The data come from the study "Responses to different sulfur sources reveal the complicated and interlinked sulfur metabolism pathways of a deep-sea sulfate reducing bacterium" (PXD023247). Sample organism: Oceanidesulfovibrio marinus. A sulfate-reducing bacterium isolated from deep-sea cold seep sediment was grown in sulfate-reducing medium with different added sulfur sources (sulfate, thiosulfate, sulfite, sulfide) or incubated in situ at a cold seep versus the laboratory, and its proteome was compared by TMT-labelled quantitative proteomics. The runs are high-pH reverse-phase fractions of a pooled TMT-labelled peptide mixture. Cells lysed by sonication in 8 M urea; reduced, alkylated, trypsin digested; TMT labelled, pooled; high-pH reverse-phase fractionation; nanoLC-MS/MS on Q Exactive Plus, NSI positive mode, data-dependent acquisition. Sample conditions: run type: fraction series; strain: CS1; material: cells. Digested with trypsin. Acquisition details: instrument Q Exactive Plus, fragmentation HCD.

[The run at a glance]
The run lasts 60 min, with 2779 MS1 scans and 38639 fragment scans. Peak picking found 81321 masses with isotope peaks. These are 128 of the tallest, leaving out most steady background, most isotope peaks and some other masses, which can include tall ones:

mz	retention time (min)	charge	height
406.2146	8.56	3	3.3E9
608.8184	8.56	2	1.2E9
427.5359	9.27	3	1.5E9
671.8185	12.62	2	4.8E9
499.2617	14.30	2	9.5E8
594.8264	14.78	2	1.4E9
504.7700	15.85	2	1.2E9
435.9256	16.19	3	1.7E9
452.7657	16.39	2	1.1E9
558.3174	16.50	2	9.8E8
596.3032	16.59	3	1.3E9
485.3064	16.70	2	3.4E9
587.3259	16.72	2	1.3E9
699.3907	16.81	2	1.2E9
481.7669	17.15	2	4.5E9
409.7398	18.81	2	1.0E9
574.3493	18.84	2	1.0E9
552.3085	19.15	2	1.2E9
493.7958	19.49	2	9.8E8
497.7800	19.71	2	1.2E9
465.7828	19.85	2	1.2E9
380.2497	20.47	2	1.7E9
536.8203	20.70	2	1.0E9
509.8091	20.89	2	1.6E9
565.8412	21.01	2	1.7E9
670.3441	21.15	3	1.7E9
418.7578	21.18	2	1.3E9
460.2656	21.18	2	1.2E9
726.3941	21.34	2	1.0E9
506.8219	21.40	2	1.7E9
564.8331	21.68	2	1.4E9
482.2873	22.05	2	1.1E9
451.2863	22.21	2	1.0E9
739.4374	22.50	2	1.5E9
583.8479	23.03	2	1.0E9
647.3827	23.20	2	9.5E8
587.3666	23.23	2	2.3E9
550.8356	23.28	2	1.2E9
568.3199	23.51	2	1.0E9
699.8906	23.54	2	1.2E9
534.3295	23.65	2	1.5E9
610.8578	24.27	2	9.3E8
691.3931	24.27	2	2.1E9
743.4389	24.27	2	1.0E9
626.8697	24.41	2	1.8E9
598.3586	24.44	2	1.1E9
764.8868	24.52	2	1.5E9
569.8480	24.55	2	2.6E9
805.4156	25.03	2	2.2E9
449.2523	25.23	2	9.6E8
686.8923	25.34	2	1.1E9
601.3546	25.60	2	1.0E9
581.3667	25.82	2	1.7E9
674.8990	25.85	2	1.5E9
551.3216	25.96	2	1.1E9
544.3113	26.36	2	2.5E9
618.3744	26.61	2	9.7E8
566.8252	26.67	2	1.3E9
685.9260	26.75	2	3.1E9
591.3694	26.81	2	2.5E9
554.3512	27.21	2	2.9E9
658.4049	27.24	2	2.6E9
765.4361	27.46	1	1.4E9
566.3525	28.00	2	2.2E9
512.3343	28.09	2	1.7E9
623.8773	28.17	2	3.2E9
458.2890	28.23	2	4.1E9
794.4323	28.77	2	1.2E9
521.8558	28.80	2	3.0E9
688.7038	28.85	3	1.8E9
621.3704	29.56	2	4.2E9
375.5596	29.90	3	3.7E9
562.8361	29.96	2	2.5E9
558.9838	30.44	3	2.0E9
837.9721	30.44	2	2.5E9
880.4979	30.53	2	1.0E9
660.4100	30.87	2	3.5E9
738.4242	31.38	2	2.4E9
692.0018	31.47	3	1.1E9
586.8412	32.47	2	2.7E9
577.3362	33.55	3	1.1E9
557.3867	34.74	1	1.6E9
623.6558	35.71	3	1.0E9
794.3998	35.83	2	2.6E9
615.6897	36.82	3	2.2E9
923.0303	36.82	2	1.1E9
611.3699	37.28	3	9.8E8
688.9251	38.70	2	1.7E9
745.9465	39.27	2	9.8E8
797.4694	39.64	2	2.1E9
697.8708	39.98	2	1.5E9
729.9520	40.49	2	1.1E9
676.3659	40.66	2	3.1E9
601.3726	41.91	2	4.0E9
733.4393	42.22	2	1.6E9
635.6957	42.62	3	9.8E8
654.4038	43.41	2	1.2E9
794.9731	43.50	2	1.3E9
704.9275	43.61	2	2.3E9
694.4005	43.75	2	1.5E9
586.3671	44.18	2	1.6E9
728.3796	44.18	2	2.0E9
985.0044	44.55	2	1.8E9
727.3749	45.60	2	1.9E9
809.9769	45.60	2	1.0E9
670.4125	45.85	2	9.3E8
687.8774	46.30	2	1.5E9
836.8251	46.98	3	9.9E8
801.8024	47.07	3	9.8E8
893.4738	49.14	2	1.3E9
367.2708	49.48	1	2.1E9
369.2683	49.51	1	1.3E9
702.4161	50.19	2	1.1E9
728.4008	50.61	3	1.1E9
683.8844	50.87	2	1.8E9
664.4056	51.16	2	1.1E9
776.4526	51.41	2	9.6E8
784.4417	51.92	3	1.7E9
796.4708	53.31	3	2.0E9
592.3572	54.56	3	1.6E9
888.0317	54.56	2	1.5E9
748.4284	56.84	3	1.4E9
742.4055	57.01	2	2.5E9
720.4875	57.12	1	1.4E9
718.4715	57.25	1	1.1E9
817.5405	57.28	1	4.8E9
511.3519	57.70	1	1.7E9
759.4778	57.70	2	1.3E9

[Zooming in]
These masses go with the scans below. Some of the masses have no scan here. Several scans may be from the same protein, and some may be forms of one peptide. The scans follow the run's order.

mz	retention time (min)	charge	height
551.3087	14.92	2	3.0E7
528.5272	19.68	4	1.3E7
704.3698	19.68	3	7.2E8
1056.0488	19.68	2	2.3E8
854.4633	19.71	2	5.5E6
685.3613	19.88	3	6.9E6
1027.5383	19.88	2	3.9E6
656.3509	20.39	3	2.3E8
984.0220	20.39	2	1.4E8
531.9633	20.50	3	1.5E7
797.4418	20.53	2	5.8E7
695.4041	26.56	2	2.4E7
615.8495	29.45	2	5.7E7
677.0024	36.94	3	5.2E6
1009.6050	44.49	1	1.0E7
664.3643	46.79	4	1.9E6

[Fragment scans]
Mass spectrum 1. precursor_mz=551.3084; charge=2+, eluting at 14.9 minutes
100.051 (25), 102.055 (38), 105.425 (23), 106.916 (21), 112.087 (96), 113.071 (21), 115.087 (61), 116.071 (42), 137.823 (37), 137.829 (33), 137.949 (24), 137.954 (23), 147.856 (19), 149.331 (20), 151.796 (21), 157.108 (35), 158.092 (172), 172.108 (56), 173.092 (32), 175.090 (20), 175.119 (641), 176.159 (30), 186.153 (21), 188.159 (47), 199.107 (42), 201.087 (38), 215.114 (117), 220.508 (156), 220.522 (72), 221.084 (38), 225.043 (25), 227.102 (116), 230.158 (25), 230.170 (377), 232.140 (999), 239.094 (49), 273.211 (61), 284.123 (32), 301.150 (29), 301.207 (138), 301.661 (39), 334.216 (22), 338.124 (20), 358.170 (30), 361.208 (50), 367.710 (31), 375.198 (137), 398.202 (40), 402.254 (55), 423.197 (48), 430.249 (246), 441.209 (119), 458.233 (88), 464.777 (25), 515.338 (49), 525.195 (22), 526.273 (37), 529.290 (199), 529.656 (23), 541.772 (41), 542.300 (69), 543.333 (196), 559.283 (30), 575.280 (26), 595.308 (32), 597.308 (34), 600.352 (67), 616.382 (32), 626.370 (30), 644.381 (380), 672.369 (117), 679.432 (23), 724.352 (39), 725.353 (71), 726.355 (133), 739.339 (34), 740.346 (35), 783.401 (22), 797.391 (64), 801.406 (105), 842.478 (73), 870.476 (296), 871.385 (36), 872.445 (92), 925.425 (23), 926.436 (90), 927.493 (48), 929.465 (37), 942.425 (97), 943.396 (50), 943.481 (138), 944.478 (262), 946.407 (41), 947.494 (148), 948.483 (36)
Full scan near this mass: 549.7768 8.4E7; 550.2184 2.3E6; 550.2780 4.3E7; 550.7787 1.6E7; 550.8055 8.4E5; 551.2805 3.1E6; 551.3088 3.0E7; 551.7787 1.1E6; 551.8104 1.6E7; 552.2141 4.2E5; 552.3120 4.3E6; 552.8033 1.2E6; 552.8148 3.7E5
Peptide call: (+229.16)-AEITPEGR (confident)
Protein: Flagellar motor protein MotB (DQK91_13275, A0A6P1ZF66)
Identified fragments:
- y2, 232.140
- y1, 175.119
- b4, 644.381
- whole tag, 230.170
- b6, 870.476
- b2, 430.249
- b3, 543.333
- y1-NH3, 158.092
- b1, 301.207
- y4-NH3, 441.209
- y2-NH3, 215.114
- y6, 672.369
- int PE, 227.102
- y7, 801.406
- immonium R-NH3, 112.087
- y4, 458.233
- a6, 842.478
- precursor-H2O 2+, 542.300
- a1, 273.211
- a2, 402.254
- a3, 515.338
- b7, 927.493
- int TP, 199.107
- immonium E, 102.055
- y1-H2O, 157.108
- int PEG, 284.123
- a4, 616.382
- y5, 559.283
- b4-H2O, 626.370
- y7-H2O, 783.401
Probably co-isolated: (+229.16)-MYAEAER/2 at m/z 549.78, with y3 375.198, y5 575.280, b3 595.308, b4 724.352

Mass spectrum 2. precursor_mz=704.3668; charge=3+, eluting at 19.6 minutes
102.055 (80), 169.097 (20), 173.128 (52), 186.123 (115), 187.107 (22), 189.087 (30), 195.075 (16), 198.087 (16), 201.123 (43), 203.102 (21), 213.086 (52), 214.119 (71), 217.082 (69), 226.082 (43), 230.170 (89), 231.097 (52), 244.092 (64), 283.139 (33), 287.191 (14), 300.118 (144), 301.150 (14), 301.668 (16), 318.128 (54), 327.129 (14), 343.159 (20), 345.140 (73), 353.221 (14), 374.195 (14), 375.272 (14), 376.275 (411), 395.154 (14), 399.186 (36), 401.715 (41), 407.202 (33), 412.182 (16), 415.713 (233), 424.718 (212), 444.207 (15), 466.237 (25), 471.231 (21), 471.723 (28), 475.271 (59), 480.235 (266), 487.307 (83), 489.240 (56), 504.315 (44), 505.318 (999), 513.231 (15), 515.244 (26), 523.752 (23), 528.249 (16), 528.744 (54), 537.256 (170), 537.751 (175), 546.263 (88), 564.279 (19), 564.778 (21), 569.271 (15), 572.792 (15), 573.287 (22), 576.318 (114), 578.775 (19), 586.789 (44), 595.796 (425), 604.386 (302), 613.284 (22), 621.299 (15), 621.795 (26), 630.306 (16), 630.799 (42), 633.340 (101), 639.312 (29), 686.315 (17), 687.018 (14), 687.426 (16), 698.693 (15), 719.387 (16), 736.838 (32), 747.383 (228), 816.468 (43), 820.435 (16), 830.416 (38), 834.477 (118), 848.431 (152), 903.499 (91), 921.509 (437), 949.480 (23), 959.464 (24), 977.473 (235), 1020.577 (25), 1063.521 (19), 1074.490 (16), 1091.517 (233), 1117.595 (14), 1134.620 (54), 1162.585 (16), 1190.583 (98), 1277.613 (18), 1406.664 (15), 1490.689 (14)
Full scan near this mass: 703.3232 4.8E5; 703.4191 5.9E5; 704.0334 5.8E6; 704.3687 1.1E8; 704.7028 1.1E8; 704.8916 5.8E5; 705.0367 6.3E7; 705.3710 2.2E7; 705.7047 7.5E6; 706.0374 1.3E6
Peptide call: (+229.16)-GSTTGNTENVSETVEK(+229.16) (confident)
Protein: Flavodoxin (DQK91_10335, A0A6P1ZH82)
Identified fragments:
- y2, 505.318
- y6, 921.509
- y1, 376.275
- y3, 604.386
- b8, 977.473
- b9, 1091.517
- b6, 747.383
- b7, 848.431
- int SET-H2O, 300.118
- y5, 834.477
- int NV-CO, 186.123
- b4, 576.318
- b5, 633.340
- b10, 1190.583
- y6-H2O, 903.499
- whole tag, 230.170
- y2-H2O, 487.307
- immonium E, 102.055
- int NTE, 345.140
- int NV, 214.119
- int SE, 217.082
- int EN, 244.092
- b3, 475.271
- int SET, 318.128
- y8, 1134.620
- int TV-CO, 173.128
- int TE, 231.097
- int TE-H2O, 213.086
- int TV, 201.123
- y5-H2O, 816.468
- int EN-H2O, 226.082
- b7-H2O, 830.416
- int NVS-H2O, 283.139
- int ST, 189.087
- y7, 1020.577
- b8-H2O, 959.464
- a8, 949.480
- int VS, 187.107
- int TT, 203.102
- int VS-H2O, 169.097
- int ENV, 343.159
- a9, 1063.521
- b11, 1277.613
- a7, 820.435
- y4-H2O, 687.426
- a6, 719.387
- b9-NH3, 1074.490
- a10, 1162.585
- b12, 1406.664
- int TENV, 444.207
- precursor-NH3 3+, 698.693
- b1, 287.191
- b13-NH3, 1490.689
- y4 2+, 353.221
- int NTE-H2O, 327.129
- int NVS, 301.150
- y8-NH3, 1117.595

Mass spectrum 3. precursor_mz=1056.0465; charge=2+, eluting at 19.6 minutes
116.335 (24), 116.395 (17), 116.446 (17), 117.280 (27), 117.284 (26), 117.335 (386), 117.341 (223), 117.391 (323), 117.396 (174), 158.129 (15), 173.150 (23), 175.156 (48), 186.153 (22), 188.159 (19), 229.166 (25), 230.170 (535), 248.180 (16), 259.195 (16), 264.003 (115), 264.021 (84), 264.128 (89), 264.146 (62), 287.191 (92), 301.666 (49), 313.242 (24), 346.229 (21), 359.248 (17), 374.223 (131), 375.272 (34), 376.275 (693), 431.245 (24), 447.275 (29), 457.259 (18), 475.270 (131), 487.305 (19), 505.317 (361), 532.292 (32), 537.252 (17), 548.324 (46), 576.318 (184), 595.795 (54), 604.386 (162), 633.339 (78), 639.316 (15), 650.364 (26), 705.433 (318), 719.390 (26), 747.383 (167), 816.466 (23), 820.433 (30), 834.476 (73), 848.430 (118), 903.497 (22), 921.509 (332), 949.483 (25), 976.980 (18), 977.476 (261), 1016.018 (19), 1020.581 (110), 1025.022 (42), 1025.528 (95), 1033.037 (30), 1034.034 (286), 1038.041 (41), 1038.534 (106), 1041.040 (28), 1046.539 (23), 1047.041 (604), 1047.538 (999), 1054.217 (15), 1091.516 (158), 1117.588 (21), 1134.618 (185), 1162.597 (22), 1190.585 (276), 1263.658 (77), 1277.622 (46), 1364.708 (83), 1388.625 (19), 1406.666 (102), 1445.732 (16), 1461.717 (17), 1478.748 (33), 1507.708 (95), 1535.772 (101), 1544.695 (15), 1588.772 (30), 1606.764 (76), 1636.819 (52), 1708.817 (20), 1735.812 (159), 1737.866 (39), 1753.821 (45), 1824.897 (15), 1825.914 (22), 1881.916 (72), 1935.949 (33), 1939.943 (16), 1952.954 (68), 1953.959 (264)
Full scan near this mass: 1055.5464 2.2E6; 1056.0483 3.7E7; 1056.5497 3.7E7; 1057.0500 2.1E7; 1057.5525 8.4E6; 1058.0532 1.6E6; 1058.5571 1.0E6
The same neutral mass as scan 2, at another charge and at about the same time. Recurring here: scan 2's b12, y1, y2, y3, y5, y6, y7 and y8.
Peptide call: (+229.16)-GSTTGNTENVSETVEK(+229.16) (confident)
Protein: Flavodoxin (DQK91_10335, A0A6P1ZH82)
Identified fragments:
- precursor-NH3 2+, 1047.538
- y1, 376.275
- precursor-H2O 2+, 1047.041
- whole tag, 230.170
- y2, 505.317
- y6, 921.509
- y4, 705.433
- b10, 1190.585
- b8, 977.476
- y8, 1134.618
- b4, 576.318
- b6, 747.383
- y3, 604.386
- b15, 1735.812
- b9, 1091.516
- b2, 374.223
- b3, 475.270
- b7, 848.430
- y7, 1020.581
- b12, 1406.666
- y12, 1535.772
- b13, 1507.708
- b1, 287.191
- y10, 1364.708
- b5, 633.339
- y9, 1263.658
- b14, 1606.764
- y5, 834.476
- y13, 1636.819
- a4, 548.324
- b11, 1277.622
- y14, 1737.866
- y11, 1478.748
- b14-H2O, 1588.772
- a7, 820.433
- a3, 447.275
- a6, 719.390
- a8, 949.483
- y5-H2O, 816.466
- y6-H2O, 903.497
- y15 iso1, 1825.914
- a2, 346.229
- y8-NH3, 1117.588
- y2-H2O, 487.305
- b3-H2O, 457.259
- y11-NH3, 1461.717
- y1-NH3, 359.248
- a1, 259.195
- y15, 1824.897

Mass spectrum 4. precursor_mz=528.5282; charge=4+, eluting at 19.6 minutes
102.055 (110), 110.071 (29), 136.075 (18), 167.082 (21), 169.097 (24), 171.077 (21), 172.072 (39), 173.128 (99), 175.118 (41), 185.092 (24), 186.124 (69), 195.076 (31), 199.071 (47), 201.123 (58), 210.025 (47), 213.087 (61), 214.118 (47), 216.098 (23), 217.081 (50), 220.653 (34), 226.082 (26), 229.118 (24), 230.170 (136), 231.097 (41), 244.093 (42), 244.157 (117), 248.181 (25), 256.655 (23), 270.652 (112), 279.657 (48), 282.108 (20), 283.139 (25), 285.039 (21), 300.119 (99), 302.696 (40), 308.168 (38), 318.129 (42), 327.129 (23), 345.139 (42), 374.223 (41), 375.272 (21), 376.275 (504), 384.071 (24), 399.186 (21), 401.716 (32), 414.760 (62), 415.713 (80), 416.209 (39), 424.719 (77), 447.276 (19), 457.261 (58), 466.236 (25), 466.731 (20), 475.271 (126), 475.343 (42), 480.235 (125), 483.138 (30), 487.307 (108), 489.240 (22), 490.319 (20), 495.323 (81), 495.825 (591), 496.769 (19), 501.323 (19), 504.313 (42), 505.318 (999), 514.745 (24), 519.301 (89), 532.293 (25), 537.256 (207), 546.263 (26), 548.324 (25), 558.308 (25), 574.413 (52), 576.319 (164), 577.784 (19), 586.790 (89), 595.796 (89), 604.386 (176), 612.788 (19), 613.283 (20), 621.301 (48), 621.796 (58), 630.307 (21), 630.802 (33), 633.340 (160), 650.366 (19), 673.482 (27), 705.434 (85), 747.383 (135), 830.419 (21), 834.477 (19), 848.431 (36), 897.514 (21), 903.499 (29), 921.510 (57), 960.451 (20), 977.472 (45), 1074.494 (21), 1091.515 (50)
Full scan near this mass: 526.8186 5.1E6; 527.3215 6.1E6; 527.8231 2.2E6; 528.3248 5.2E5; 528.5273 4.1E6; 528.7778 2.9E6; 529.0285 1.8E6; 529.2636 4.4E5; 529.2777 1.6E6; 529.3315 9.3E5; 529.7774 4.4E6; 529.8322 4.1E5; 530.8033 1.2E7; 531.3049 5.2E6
The same neutral mass as scan 2, in a different charge state and at about the same time. Recurring here: scan 2's b7, b8, b9, y1, y2, y3, y5 and y6.
Peptide call: (+229.16)-GSTTGNTENVSETVEK(+229.16) (confident)
Protein: Flavodoxin (DQK91_10335, A0A6P1ZH82)
Identified fragments:
- y2, 505.318
- y1, 376.275
- y3, 604.386
- b4, 576.319
- b5, 633.340
- whole tag, 230.170
- b6, 747.383
- b3, 475.271
- y2-H2O 2+, 244.157
- immonium E, 102.055
- y2-H2O, 487.307
- int SET-H2O, 300.119
- int TV-CO, 173.128
- y4, 705.434
- int NV-CO, 186.124
- int TE-H2O, 213.087
- int TV, 201.123
- b3-H2O, 457.261
- y6, 921.510
- int SE, 217.081
- b9, 1091.515
- int SE-H2O, 199.071
- int NV, 214.118
- b8, 977.472
- int NTE, 345.139
- int SET, 318.129
- int EN, 244.093
- b2, 374.223
- int TE, 231.097
- y3 2+, 302.696
- int GN, 172.072
- b7, 848.431
- y6-H2O, 903.499
- int EN-H2O, 226.082
- a4, 548.324
- b4-H2O, 558.308
- int VE, 229.118
- int NTE-H2O, 327.129
- int NT, 216.098
- b7-H2O, 830.419
- b9-NH3, 1074.494
- b8-NH3, 960.451
- a3, 447.276
- y5, 834.477

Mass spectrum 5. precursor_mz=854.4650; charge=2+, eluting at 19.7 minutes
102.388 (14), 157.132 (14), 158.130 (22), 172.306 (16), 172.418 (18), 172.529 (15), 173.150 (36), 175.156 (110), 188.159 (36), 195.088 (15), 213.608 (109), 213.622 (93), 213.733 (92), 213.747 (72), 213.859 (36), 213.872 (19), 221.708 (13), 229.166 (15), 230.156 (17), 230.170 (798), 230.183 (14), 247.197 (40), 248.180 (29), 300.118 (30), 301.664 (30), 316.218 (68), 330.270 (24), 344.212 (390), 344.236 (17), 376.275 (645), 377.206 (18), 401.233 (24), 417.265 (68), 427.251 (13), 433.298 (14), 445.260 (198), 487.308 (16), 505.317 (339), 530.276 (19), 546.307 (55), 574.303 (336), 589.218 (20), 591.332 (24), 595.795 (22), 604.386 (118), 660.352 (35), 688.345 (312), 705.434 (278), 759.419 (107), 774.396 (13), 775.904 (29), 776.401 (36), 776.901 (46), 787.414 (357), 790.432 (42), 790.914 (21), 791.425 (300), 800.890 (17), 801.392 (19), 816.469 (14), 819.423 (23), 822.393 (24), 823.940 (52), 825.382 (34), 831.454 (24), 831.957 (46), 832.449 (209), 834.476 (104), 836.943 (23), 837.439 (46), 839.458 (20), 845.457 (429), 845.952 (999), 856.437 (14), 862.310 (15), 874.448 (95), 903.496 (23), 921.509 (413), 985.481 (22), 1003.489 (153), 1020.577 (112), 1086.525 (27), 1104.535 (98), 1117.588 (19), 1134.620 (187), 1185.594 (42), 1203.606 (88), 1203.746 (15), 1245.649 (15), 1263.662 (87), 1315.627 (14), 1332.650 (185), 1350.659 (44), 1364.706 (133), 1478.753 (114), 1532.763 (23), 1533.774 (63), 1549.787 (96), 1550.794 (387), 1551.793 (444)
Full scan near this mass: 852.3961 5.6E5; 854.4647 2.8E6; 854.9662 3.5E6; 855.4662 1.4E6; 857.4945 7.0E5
Compared with scan 3, the neutral mass is about 403.16 Da lighter. The two peak together, so the shorter may have broken off the longer in the ion source. Shared peaks include scan 3's y3, y4, y5, y6, y7, y8, y9 and y10. Shifted by that mass: that scan's b6 to 344.212 (b1 here), b7 to 445.260 (b2 here), b8 to 574.303 (b3 here), b9 to 688.345 (b4 here), b10 to 787.414 (b5 here).
Peptide call: (+229.16)-NTENVSETVEK(+229.16) (confident)
Protein: Flavodoxin (DQK91_10335, A0A6P1ZH82)
Identified fragments:
- precursor-NH3 2+, 845.952
- whole tag, 230.170
- y1, 376.275
- precursor-H2O 2+, 845.457
- y6, 921.509
- b1, 344.212
- b5, 787.414
- y2, 505.317
- b3, 574.303
- b4, 688.345
- y4, 705.434
- b2, 445.260
- y8, 1134.620
- b10, 1332.650
- b7, 1003.489
- y10, 1364.706
- y3, 604.386
- y7, 1020.577
- a5, 759.419
- y5, 834.476
- b8, 1104.535
- b6, 874.448
- b9, 1203.606
- y9, 1263.662
- a2, 417.265
- a1, 316.218
- a3, 546.307
- b9-H2O, 1185.594
- a4, 660.352
- b8-H2O, 1086.525
- y6-H2O, 903.496
- b7-H2O, 985.481
- y8-NH3, 1117.588
- y2-H2O, 487.308
- y9-H2O, 1245.649
- b6-H2O, 856.437
- b10-NH3, 1315.627
- y5-H2O, 816.469
- b2-H2O, 427.251

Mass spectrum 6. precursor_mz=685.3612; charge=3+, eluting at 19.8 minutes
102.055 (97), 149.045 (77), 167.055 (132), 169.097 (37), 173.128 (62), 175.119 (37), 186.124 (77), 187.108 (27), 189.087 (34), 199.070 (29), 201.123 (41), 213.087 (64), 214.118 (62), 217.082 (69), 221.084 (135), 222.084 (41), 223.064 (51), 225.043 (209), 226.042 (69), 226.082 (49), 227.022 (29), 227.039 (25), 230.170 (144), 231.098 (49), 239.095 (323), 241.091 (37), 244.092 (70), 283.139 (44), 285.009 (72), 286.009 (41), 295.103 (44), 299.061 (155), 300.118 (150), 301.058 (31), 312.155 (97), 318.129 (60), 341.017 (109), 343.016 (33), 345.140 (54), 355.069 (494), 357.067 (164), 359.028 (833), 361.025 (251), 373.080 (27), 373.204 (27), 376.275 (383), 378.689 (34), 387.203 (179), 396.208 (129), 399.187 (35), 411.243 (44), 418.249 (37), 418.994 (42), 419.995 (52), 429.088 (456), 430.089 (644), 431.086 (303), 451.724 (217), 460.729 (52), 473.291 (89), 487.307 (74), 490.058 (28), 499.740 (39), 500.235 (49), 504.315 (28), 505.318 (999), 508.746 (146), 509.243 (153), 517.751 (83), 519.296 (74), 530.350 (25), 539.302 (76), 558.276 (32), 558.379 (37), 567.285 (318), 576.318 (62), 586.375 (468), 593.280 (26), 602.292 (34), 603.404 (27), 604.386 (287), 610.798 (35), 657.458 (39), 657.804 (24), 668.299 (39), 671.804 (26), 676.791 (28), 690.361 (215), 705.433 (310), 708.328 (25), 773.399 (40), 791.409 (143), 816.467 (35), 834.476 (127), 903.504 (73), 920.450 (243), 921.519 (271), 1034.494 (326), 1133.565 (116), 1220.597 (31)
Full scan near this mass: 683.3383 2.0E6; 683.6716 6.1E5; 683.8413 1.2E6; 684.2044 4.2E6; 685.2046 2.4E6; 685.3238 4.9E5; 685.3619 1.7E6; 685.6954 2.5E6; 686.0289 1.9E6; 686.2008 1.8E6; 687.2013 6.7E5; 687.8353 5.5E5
Against scan 3, the neutral mass is about 57.02 Da lighter. The peaks in common include that scan's y1, y2, y3, y4 and y5. Shifted by that mass: scan 3's b3 to 418.249 (b2 here), b4 to 519.296 (b3 here), b5 to 576.318 (b4 here), b6 to 690.361 (b5 here), b7 to 791.409 (b6 here).
Peptide call: (+229.16)-STTGNTENVSETVEK(+229.16) (confident)
Protein: Flavodoxin (DQK91_10335, A0A6P1ZH82)
Identified fragments:
- y2, 505.318
- y3-H2O, 586.375
- y1, 376.275
- b8, 1034.494
- y4, 705.433
- y3, 604.386
- b7, 920.450
- b5, 690.361
- int SET-H2O, 300.118
- whole tag, 230.170
- b6, 791.409
- y5, 834.476
- b9, 1133.565
- immonium E, 102.055
- b3, 519.296
- y2-H2O, 487.307
- y6-H2O, 903.504
- b4, 576.318
- int SET, 318.129
- int NTE, 345.140
- b6-H2O, 773.399
- b2, 418.249
- y5-H2O, 816.467
- b10, 1220.597

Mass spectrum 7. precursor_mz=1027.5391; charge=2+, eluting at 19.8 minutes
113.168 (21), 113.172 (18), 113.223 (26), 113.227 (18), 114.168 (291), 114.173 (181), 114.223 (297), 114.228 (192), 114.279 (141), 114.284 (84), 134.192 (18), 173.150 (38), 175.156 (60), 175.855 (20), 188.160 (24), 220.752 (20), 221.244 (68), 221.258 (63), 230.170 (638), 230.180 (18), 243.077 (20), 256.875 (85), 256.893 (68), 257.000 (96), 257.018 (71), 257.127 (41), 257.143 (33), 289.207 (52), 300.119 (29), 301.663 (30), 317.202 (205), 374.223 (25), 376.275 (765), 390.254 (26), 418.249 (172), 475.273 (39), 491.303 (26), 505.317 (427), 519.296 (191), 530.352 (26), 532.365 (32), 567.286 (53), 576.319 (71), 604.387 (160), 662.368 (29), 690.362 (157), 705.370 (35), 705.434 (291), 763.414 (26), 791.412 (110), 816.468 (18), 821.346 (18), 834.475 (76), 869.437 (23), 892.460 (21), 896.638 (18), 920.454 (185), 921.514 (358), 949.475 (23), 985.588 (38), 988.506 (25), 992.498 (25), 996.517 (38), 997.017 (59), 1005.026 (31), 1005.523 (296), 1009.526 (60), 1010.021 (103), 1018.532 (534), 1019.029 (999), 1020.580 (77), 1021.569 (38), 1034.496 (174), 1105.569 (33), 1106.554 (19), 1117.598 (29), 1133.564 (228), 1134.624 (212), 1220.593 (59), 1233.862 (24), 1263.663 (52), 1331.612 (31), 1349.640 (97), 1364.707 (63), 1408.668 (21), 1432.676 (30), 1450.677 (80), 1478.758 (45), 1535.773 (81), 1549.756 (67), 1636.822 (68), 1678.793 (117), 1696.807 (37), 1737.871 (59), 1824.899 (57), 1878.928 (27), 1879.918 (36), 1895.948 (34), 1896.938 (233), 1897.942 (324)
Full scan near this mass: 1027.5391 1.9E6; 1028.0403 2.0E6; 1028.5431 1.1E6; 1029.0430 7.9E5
Same neutral mass as scan 6, in a different charge state and at about the same time. Recurring here: scan 6's b8, b9, b10, y1, y2, y3, y4 and y5.
Peptide call: (+229.16)-STTGNTENVSETVEK(+229.16) (confident)
Protein: Flavodoxin (DQK91_10335, A0A6P1ZH82)
Identified fragments:
- precursor-NH3 2+, 1019.029
- y1, 376.275
- whole tag, 230.170
- precursor-H2O 2+, 1018.532
- y2, 505.317
- y6, 921.514
- y4, 705.434
- b9, 1133.564
- y8, 1134.624
- b1, 317.202
- b3, 519.296
- b7, 920.454
- b8, 1034.496
- b2, 418.249
- y3, 604.387
- b5, 690.362
- b14, 1678.793
- b6, 791.412
- b11, 1349.640
- y12, 1535.773
- b12, 1450.677
- y7, 1020.580
- y5, 834.475
- b4, 576.319
- y13, 1636.822
- b13, 1549.756
- y10, 1364.707
- b10, 1220.593
- y14, 1737.871
- y9, 1263.663
- a1, 289.207
- y11, 1478.758
- a9, 1105.569
- b12-H2O, 1432.676
- a5, 662.368
- y8-NH3, 1117.598
- a2, 390.254
- a3, 491.303
- a6, 763.414
- y14 2+, 869.437
- a7, 892.460
- y5-H2O, 816.468

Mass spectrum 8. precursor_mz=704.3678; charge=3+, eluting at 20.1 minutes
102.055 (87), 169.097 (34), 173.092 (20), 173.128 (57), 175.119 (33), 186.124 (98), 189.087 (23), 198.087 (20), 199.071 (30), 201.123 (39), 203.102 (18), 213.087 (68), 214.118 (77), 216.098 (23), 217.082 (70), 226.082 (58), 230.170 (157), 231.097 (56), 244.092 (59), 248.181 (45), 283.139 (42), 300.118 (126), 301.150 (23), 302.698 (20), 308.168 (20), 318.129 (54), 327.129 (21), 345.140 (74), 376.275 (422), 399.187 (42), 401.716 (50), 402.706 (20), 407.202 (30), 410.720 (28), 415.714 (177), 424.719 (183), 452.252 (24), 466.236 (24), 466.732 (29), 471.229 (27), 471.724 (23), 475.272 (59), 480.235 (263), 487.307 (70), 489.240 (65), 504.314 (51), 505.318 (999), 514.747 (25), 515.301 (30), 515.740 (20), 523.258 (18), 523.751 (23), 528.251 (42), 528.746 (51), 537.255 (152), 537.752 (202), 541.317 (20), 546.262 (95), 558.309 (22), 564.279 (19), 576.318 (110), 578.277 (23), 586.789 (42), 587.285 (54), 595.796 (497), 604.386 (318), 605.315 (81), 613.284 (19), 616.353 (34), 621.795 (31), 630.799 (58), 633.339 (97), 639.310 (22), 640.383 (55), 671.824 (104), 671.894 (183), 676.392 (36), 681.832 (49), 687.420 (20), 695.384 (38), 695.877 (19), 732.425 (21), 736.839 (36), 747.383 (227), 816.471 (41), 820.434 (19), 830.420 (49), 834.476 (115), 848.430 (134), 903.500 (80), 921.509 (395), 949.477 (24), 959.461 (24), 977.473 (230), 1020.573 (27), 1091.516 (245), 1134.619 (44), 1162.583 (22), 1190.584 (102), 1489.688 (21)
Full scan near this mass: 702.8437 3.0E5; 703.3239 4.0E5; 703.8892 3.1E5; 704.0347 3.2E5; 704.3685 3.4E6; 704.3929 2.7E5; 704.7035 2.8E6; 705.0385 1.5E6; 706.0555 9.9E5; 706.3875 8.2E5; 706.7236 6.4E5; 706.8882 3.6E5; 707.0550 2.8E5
Same neutral mass as scan 4, at another charge. Shared peaks include that scan's b8, b9, y1, y2, y3, y3 2+, y5 and y6.
Peptide call: (+229.16)-GSTTGNTENVSETVEK(+229.16) (confident)
Protein: Flavodoxin (DQK91_10335, A0A6P1ZH82)
Identified fragments:
- y2, 505.318
- y1, 376.275
- y6, 921.509
- y3, 604.386
- b9, 1091.516
- b8, 977.473
- b6, 747.383
- whole tag, 230.170
- b7, 848.430
- int SET-H2O, 300.118
- y5, 834.476
- b4, 576.318
- b10, 1190.584
- int NV-CO, 186.124
- b5, 633.339
- immonium E, 102.055
- y6-H2O, 903.500
- int NV, 214.118
- int NTE, 345.140
- y2-H2O, 487.307
- int SE, 217.082
- int TE-H2O, 213.087
- b3, 475.272
- int EN, 244.092
- int EN-H2O, 226.082
- int TV-CO, 173.128
- int TE, 231.097
- int SET, 318.129
- b7-H2O, 830.420
- y8, 1134.619
- int NVS-H2O, 283.139
- y5-H2O, 816.471
- int TV, 201.123
- int SE-H2O, 199.071
- y7, 1020.573
- a8, 949.477
- y6-H2O 2+, 452.252
- b8-H2O, 959.461
- int NT, 216.098
- int NVS, 301.150
- int ST, 189.087
- a10, 1162.583
- b4-H2O, 558.309
- b13-H2O, 1489.688
- int NTE-H2O, 327.129
- y3 2+, 302.698
- int NT-H2O, 198.087
- y4-H2O, 687.420
- a7, 820.434
- int TT, 203.102

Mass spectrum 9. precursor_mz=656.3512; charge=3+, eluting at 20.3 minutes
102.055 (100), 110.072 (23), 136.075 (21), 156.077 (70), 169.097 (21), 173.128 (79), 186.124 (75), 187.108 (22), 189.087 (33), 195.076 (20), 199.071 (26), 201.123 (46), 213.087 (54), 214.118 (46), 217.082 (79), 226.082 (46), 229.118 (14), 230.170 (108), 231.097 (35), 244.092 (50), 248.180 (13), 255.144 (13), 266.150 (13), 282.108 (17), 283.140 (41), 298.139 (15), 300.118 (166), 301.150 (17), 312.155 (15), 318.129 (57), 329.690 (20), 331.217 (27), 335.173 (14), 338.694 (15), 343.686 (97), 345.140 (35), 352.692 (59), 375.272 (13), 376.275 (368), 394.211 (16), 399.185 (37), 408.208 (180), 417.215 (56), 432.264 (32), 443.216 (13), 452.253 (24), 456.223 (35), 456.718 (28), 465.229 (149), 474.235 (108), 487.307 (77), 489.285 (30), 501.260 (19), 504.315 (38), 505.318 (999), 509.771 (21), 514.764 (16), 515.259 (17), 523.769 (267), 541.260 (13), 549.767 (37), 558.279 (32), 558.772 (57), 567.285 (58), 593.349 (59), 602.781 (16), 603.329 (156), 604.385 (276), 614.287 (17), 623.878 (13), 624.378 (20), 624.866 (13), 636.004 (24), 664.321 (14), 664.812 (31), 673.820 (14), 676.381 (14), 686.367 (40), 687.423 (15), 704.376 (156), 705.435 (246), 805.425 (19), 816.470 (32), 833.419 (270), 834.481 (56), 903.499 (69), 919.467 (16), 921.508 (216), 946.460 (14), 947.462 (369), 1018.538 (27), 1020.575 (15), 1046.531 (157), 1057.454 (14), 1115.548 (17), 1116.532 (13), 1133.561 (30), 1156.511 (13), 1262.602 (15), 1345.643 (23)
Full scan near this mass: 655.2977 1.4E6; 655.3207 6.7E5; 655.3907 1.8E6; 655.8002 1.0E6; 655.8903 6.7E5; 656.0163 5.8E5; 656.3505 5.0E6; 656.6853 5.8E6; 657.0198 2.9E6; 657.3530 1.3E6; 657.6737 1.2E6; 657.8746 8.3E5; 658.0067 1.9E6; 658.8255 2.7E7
Compared with scan 6, this peptide measures about 87.03 Da lighter. The peaks in common include scan 6's y1, y2, y3, y4 and y5. Shifted by that mass: scan 6's b2 to 331.217 (b1 here), b3 to 432.264 (b2 here), b4 to 489.285 (b3 here), b5 to 603.329 (b4 here), b6 to 704.376 (b5 here).
Peptide call: (+229.16)-TTGNTENVSETVEK(+229.16) (confident)
Protein: Flavodoxin (DQK91_10335, A0A6P1ZH82)
Identified fragments:
- y2, 505.318
- b7, 947.462
- y1, 376.275
- y3, 604.385
- b6, 833.419
- y4, 705.435
- y6, 921.508
- int SET-H2O, 300.118
- b8, 1046.531
- b5, 704.376
- b4, 603.329
- whole tag, 230.170
- immonium E, 102.055
- int SE, 217.082
- int TV-CO, 173.128
- y2-H2O, 487.307
- int NV-CO, 186.124
- y6-H2O, 903.499
- int SET, 318.129
- y5, 834.481
- int TE-H2O, 213.087
- int EN, 244.092
- int TV, 201.123
- int NV, 214.118
- int EN-H2O, 226.082
- int NVS-H2O, 283.140
- b5-H2O, 686.367
- int TE, 231.097
- int NTE, 345.140
- int SE-CO, 189.087
- y5-H2O, 816.470
- b2, 432.264
- b3, 489.285
- b9, 1133.561
- a8, 1018.538
- b1, 331.217
- int SE-H2O, 199.071
- y6-H2O 2+, 452.253
- b11-H2O, 1345.643
- int VS, 187.108
- int VS-H2O, 169.097
- a6, 805.425
- int NVS, 301.150
- b9-H2O, 1115.548
- a7, 919.467
- y7, 1020.575
- b10, 1262.602
- y4-H2O, 687.423
- int VE, 229.118
- a5, 676.381
- b9-NH3, 1116.532

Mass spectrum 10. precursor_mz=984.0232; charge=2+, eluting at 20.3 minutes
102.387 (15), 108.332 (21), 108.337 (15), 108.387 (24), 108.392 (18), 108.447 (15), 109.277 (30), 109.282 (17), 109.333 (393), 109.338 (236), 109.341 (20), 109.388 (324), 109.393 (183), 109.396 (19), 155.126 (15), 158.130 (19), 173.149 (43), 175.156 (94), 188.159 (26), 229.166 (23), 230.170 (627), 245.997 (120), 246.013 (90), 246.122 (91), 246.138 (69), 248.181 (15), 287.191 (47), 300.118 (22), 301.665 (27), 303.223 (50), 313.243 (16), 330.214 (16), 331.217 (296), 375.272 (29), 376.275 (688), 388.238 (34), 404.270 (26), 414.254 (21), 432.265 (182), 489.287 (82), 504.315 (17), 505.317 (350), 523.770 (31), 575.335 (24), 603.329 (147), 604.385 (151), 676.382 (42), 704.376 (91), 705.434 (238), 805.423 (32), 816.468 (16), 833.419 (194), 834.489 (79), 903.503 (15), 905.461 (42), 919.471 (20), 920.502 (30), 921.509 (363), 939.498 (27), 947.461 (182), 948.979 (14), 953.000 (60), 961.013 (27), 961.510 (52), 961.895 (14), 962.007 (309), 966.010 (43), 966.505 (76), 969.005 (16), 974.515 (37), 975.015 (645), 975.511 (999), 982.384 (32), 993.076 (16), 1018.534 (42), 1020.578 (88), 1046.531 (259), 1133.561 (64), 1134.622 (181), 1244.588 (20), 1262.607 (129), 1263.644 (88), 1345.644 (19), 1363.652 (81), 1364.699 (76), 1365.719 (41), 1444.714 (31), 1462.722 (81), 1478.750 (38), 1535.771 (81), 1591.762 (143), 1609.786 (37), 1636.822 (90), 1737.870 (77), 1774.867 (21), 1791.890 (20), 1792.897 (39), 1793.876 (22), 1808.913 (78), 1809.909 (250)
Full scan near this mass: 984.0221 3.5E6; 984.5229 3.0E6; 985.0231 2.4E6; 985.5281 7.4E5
Same neutral mass as scan 9, in a different charge state and at about the same time. Recurring here: scan 9's b9, b10, y1, y2, y3, y4, y6 and y7.
Peptide call: (+229.16)-TTGNTENVSETVEK(+229.16) (confident)
Protein: Flavodoxin (DQK91_10335, A0A6P1ZH82)
Identified fragments:
- precursor-NH3 2+, 975.511
- y1, 376.275
- precursor-H2O 2+, 975.015
- whole tag, 230.170
- y6, 921.509
- y2, 505.317
- b1, 331.217
- b8, 1046.531
- y4, 705.434
- b6, 833.419
- b2, 432.265
- b7, 947.461
- y8, 1134.622
- y3, 604.385
- b4, 603.329
- b13, 1591.762
- b10, 1262.607
- b5, 704.376
- y13, 1636.822
- y7, 1020.578
- b3, 489.287
- b12, 1462.722
- b11, 1363.652
- y12, 1535.771
- y10, 1364.699
- b9, 1133.561
- a1, 303.223
- a8, 1018.534
- a5, 676.382
- y11, 1478.750
- a6, 805.423
- b12-H2O, 1444.714
- a2, 404.270
- a4, 575.335
- b2-H2O, 414.254
- a7, 919.471
- b10-H2O, 1244.588
- b11-H2O, 1345.644
- y5-H2O, 816.468
- y6-H2O, 903.503

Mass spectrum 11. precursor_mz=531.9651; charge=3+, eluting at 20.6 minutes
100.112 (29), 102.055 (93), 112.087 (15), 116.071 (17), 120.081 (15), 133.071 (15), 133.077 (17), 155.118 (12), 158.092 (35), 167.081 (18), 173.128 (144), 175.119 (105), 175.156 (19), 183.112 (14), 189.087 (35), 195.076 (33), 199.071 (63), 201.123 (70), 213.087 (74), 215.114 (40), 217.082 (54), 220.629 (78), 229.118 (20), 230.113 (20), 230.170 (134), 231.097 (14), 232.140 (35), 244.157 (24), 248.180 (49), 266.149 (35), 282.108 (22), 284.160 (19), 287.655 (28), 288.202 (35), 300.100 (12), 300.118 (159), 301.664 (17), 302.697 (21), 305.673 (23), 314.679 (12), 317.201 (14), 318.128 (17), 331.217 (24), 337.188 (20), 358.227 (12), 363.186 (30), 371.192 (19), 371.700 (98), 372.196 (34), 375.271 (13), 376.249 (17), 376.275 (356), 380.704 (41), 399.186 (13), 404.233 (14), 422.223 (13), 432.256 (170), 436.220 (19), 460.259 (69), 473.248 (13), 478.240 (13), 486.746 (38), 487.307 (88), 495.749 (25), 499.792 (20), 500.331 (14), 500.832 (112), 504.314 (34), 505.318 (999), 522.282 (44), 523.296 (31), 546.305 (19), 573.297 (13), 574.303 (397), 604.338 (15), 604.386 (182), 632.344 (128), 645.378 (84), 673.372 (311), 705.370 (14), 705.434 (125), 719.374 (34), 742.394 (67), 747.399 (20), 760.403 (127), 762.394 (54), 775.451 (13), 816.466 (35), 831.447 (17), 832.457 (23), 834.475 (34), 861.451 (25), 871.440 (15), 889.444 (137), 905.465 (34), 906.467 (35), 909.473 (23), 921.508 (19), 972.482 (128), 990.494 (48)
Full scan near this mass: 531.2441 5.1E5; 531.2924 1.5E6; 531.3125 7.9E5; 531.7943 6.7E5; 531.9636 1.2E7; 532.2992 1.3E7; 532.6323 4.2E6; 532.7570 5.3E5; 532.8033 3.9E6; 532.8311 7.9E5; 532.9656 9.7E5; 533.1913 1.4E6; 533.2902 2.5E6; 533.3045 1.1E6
Relative to scan 5, this peptide measures about 114.04 Da lighter. Recurring here: scan 5's y1, y2, y3, y4, y5 and y6. Moved by the same mass: scan 5's b2 to 331.217 (b1 here), b3 to 460.259 (b2 here), b4 to 574.303 (b3 here), b5 to 673.372 (b4 here), b6 to 760.403 (b5 here).
Peptide call: (+229.16)-TENVSETVEK(+229.16) (confident)
Protein: Flavodoxin (DQK91_10335, A0A6P1ZH82)
Identified fragments:
- y2, 505.318
- b3, 574.303
- y1, 376.275
- b4, 673.372
- y3, 604.386
- int SET-H2O, 300.118
- int TV-CO, 173.128
- b6, 889.444
- whole tag, 230.170
- b7-H2O, 972.482
- b5, 760.403
- y4, 705.434
- immonium E, 102.055
- y2-H2O, 487.307
- a4, 645.378
- int ET-H2O, 213.087
- int TV, 201.123
- b2, 460.259
- b5-H2O, 742.394
- int SE-H2O, 199.071
- int SE, 217.082
- b7, 990.494
- int SE-CO, 189.087
- y5-H2O, 816.466
- y5, 834.475
- a6, 861.451
- b1, 331.217
- y2-H2O 2+, 244.157
- y3 2+, 302.697
- int VE, 229.118
- a3, 546.305
- y6, 921.508
- int SET, 318.128
- b6-H2O, 871.440
- int ET, 231.097
- int TV-H2O, 183.112

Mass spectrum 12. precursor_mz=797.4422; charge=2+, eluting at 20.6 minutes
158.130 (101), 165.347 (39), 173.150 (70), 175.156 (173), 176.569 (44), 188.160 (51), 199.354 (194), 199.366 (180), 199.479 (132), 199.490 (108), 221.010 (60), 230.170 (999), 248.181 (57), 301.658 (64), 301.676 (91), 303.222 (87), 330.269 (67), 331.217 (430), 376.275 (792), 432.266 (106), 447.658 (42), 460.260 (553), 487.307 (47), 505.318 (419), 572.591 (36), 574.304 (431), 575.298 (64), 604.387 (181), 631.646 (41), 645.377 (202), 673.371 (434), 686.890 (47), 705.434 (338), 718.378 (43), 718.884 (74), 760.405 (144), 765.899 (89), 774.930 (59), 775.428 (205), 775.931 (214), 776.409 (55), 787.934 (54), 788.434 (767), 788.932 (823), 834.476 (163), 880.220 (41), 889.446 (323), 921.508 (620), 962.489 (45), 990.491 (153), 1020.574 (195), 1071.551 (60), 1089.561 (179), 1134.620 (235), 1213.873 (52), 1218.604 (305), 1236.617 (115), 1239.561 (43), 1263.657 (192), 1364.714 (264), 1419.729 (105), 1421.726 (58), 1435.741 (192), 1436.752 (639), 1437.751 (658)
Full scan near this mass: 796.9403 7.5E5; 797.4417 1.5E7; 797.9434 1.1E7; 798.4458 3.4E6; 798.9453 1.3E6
Same neutral mass as scan 11, in a different charge state and at about the same time. Shared peaks include scan 11's b6, b7, y1, y2, y3, y4, y5 and y6.
Peptide call: (+229.16)-TENVSETVEK(+229.16) (confident)
Protein: Flavodoxin (DQK91_10335, A0A6P1ZH82)
Identified fragments:
- whole tag, 230.170
- precursor-NH3 2+, 788.932
- y1, 376.275
- precursor-H2O 2+, 788.434
- y6, 921.508
- b2, 460.260
- b4, 673.371
- b3, 574.304
- b1, 331.217
- y2, 505.318
- y4, 705.434
- b6, 889.446
- b9, 1218.604
- y8, 1134.620
- a4, 645.377
- y7, 1020.574
- y9, 1263.657
- y3, 604.387
- b8, 1089.561
- y5, 834.476
- b7, 990.491
- b5, 760.405
- a2, 432.266
- a1, 303.222
- b8-H2O, 1071.551
- y2-H2O, 487.307

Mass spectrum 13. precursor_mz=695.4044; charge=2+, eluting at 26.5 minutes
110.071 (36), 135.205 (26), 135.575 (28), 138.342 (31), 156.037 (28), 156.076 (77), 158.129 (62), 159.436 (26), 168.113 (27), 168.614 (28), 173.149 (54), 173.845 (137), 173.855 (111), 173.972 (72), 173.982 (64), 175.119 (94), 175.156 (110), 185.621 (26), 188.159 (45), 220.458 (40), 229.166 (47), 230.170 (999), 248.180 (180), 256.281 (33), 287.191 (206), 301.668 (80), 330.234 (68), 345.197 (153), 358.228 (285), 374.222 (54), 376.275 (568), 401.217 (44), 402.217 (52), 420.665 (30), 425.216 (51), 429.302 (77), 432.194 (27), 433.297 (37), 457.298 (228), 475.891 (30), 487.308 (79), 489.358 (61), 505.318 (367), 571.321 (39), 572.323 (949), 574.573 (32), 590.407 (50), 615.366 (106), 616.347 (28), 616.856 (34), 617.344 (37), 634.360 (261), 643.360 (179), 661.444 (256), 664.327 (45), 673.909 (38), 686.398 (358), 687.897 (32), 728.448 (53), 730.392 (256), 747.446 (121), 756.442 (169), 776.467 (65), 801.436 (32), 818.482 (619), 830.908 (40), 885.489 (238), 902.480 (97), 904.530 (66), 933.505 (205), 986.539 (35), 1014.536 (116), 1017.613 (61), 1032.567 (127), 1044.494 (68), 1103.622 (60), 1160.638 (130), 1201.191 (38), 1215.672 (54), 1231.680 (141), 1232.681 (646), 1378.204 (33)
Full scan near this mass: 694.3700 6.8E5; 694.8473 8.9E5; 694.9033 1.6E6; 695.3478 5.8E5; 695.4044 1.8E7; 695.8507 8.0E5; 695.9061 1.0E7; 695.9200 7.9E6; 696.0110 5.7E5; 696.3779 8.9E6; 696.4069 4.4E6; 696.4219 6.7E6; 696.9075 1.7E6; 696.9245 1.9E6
Peptide call: (+229.16)-GAVDAIEEK(+229.16) (confident)
Protein: Flavodoxin (DQK91_10335, A0A6P1ZH82)
Identified fragments:
- whole tag, 230.170
- b4, 572.323
- y5, 818.482
- y1, 376.275
- y2, 505.318
- precursor-H2O 2+, 686.398
- b2, 358.228
- y3, 634.360
- b7, 885.489
- b3, 457.298
- b1, 287.191
- y6, 933.505
- b5, 643.360
- b6, 756.442
- y7, 1032.567
- y4, 747.446
- b8, 1014.536
- a5, 615.366
- y2-H2O, 487.308
- a3, 429.302
- a2, 330.234
- y8, 1103.622
- y4 2+, 374.222
- a6, 728.448
- y3-NH3, 617.344
- a8, 986.539
- y3-H2O, 616.347

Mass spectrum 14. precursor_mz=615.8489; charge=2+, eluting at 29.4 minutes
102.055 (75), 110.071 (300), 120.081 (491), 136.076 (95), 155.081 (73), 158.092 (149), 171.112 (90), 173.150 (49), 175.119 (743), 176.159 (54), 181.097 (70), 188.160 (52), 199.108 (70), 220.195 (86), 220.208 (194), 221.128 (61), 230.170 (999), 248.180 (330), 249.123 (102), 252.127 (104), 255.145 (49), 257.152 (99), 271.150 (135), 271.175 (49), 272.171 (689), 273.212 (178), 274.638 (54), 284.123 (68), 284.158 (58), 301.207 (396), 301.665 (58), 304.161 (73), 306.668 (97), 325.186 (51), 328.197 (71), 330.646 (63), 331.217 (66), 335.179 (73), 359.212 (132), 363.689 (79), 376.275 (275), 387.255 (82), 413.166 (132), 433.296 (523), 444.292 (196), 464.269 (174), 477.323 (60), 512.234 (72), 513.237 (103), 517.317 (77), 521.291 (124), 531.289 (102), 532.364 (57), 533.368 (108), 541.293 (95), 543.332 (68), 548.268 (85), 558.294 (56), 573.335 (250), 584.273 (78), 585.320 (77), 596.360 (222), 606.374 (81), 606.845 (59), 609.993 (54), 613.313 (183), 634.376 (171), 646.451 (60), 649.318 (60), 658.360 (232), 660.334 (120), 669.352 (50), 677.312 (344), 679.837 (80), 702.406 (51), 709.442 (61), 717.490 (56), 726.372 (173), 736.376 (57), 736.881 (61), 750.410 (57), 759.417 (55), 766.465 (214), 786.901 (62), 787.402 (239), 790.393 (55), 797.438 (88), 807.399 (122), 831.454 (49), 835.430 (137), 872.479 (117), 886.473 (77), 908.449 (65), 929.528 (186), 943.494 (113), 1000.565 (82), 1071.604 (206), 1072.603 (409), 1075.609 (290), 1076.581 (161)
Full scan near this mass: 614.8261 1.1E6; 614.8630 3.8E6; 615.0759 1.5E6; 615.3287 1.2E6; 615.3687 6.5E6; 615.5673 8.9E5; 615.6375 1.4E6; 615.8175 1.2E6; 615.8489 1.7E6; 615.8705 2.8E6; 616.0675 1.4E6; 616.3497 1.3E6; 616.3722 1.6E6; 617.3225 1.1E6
Peptide call: (+229.16)-EALDEVGIR (confident)
Protein: Uncharacterized protein (E8L03_06785, A0ABX6NDK6)
Identified fragments:
- whole tag, 230.170
- y1, 175.119
- y5, 573.335
- b5, 787.402
- b4, 658.360
- y4, 444.292
- y1-NH3, 158.092
- b1, 359.212
- y8, 872.479
- b7, 943.494
- b6, 886.473
- immonium E, 102.055
- y3-NH3, 328.197
- b3, 543.332
- a1, 331.217
- precursor-H2O 2+, 606.845
- y2-NH3, 271.175

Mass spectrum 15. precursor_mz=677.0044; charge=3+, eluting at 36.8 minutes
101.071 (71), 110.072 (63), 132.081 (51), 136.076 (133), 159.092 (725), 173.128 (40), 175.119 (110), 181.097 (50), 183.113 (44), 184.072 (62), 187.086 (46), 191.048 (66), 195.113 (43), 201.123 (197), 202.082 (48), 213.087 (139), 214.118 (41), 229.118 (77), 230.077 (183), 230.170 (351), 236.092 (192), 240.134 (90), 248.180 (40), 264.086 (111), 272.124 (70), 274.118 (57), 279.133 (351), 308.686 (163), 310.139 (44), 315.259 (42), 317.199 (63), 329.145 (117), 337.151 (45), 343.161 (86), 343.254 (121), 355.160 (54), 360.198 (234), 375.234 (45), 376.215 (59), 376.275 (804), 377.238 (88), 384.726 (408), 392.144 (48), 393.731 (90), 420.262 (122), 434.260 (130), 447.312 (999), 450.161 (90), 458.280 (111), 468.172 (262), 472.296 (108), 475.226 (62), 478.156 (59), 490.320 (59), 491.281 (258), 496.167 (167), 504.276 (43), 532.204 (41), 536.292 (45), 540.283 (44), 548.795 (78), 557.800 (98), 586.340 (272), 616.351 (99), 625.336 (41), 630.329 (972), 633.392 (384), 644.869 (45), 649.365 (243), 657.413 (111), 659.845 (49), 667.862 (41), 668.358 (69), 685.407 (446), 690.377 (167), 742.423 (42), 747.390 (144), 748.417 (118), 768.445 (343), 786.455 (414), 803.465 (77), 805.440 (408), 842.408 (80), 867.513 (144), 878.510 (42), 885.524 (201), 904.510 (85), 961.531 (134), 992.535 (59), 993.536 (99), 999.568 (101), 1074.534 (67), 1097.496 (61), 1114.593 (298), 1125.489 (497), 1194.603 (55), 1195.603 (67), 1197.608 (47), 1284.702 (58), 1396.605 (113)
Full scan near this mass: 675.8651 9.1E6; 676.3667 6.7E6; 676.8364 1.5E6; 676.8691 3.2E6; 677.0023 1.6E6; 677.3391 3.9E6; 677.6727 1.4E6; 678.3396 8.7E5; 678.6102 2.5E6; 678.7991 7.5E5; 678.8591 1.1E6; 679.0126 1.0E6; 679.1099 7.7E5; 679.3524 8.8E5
Peptide call: (+229.16)-IDGDPDD(-18.01)GEVGDWAK(+229.16) (tentative) or (+229.16)-IDGDPDDGE(-18.01)VGDWAK(+229.16) (doubtful)
Protein: Flavodoxin (DQK91_10335, A0A6P1ZH82)
Identified fragments, taking the likeliest candidate:
- y2, 447.312
- b4, 630.329
- y1, 376.275
- immonium W, 159.092
- b9, 1125.489
- y5, 805.440
- y3, 633.392
- whole tag, 230.170
- int PDD(-18.01)GE, 496.167
- y3-NH3 2+, 308.686
- b1, 343.254
- y4, 748.417
- b12, 1396.605
- b2, 458.280
- int GEVG, 343.161
- y6, 904.510
- b6, 842.408
- int VGD, 272.124
- y3 2+, 317.199
- a9, 1097.496
- a1, 315.259

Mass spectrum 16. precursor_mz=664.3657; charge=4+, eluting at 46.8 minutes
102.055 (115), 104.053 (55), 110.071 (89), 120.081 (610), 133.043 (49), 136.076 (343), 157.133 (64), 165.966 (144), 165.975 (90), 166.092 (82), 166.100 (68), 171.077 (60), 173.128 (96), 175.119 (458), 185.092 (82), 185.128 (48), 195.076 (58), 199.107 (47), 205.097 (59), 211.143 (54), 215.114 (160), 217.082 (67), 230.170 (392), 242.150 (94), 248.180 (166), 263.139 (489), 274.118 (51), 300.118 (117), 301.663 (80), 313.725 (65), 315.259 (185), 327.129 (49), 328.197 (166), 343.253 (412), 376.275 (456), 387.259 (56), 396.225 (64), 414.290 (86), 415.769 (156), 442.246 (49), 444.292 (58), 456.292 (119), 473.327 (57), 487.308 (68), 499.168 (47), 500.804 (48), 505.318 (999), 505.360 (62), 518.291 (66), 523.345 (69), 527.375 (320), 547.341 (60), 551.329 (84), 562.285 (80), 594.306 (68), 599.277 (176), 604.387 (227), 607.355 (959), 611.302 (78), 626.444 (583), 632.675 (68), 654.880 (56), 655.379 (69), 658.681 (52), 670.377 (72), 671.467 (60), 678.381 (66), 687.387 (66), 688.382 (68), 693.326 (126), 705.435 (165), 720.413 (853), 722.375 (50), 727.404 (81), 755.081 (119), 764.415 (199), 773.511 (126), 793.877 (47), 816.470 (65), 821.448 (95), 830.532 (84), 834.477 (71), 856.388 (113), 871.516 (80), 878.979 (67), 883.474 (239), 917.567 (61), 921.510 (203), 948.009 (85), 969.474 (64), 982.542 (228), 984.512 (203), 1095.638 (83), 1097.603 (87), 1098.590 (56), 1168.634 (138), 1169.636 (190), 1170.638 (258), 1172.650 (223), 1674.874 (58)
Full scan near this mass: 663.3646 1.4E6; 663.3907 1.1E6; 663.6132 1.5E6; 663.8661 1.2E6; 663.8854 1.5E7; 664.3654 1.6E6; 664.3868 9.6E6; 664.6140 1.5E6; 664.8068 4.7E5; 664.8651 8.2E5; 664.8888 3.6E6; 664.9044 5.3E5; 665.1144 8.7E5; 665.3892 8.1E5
Relative to scan 4, this peptide measures about 543.35 Da heavier. Shared peaks include that scan's y1, y2, y3, y4, y5 and y6. Moved by the same mass: that scan's b2 to 917.567 (b7 here).
Peptide call: (+229.16)-ALIVFGSTTGNTENVSETVEK(+229.16) (confident)
Protein: Flavodoxin (DQK91_10335, A0A6P1ZH82)
Identified fragments:
- y2, 505.318
- immonium F, 120.081
- b4, 626.444
- y1, 376.275
- whole tag, 230.170
- b3, 527.375
- y3, 604.387
- y6, 921.510
- y4, 705.435
- b5, 773.511
- immonium E, 102.055
- b2, 414.290
- b6, 830.532
- y5, 834.477
- y2-H2O, 487.308
- y5-H2O, 816.470
- b7, 917.567
Probably co-isolated: (+229.16)-LYVDYVLGR/2 at m/z 663.89, with y1 175.119, y4 444.292, y5 607.355, b4 720.413, y7 821.448, b5 883.474, b6 982.542, y8 984.512

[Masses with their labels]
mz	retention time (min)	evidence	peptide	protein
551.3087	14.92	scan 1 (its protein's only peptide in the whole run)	(+229.16)-AEITPEGR	Flagellar motor protein MotB (A0A6P1ZF66) (rests on one peptide)
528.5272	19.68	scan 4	(+229.16)-GSTTGNTENVSETVEK(+229.16)	Flavodoxin (A0A6P1ZH82)
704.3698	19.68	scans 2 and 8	(+229.16)-GSTTGNTENVSETVEK(+229.16)	Flavodoxin (A0A6P1ZH82)
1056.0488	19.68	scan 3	(+229.16)-GSTTGNTENVSETVEK(+229.16)	Flavodoxin (A0A6P1ZH82)
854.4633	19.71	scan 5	(+229.16)-NTENVSETVEK(+229.16)	Flavodoxin (A0A6P1ZH82)
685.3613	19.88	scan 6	(+229.16)-STTGNTENVSETVEK(+229.16)	Flavodoxin (A0A6P1ZH82)
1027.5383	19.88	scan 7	(+229.16)-STTGNTENVSETVEK(+229.16)	Flavodoxin (A0A6P1ZH82)
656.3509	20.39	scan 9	(+229.16)-TTGNTENVSETVEK(+229.16)	Flavodoxin (A0A6P1ZH82)
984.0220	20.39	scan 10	(+229.16)-TTGNTENVSETVEK(+229.16)	Flavodoxin (A0A6P1ZH82)
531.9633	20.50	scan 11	(+229.16)-TENVSETVEK(+229.16)	Flavodoxin (A0A6P1ZH82)
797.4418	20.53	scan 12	(+229.16)-TENVSETVEK(+229.16)	Flavodoxin (A0A6P1ZH82)
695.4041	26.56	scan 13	(+229.16)-GAVDAIEEK(+229.16)	Flavodoxin (A0A6P1ZH82)
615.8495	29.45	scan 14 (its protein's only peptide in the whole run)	(+229.16)-EALDEVGIR	Uncharacterized protein (A0ABX6NDK6) (rests on one peptide)
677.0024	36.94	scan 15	(+229.16)-IDGDPDD(-18.01)GEVGDWAK(+229.16) (site uncertain)	Flavodoxin (A0A6P1ZH82)
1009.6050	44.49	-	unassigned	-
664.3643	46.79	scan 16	(+229.16)-ALIVFGSTTGNTENVSETVEK(+229.16)	Flavodoxin (A0A6P1ZH82)

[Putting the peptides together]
- Scans 2, 3, 4, 5, 6, 7, 8, 9, 10, 11, 12, 13, 15 and 16: 8 peptides of Flavodoxin (DQK91_10335, A0A6P1ZH82). These scans cover residues 4-24, 103-111 and 126-140 of its 147 residues.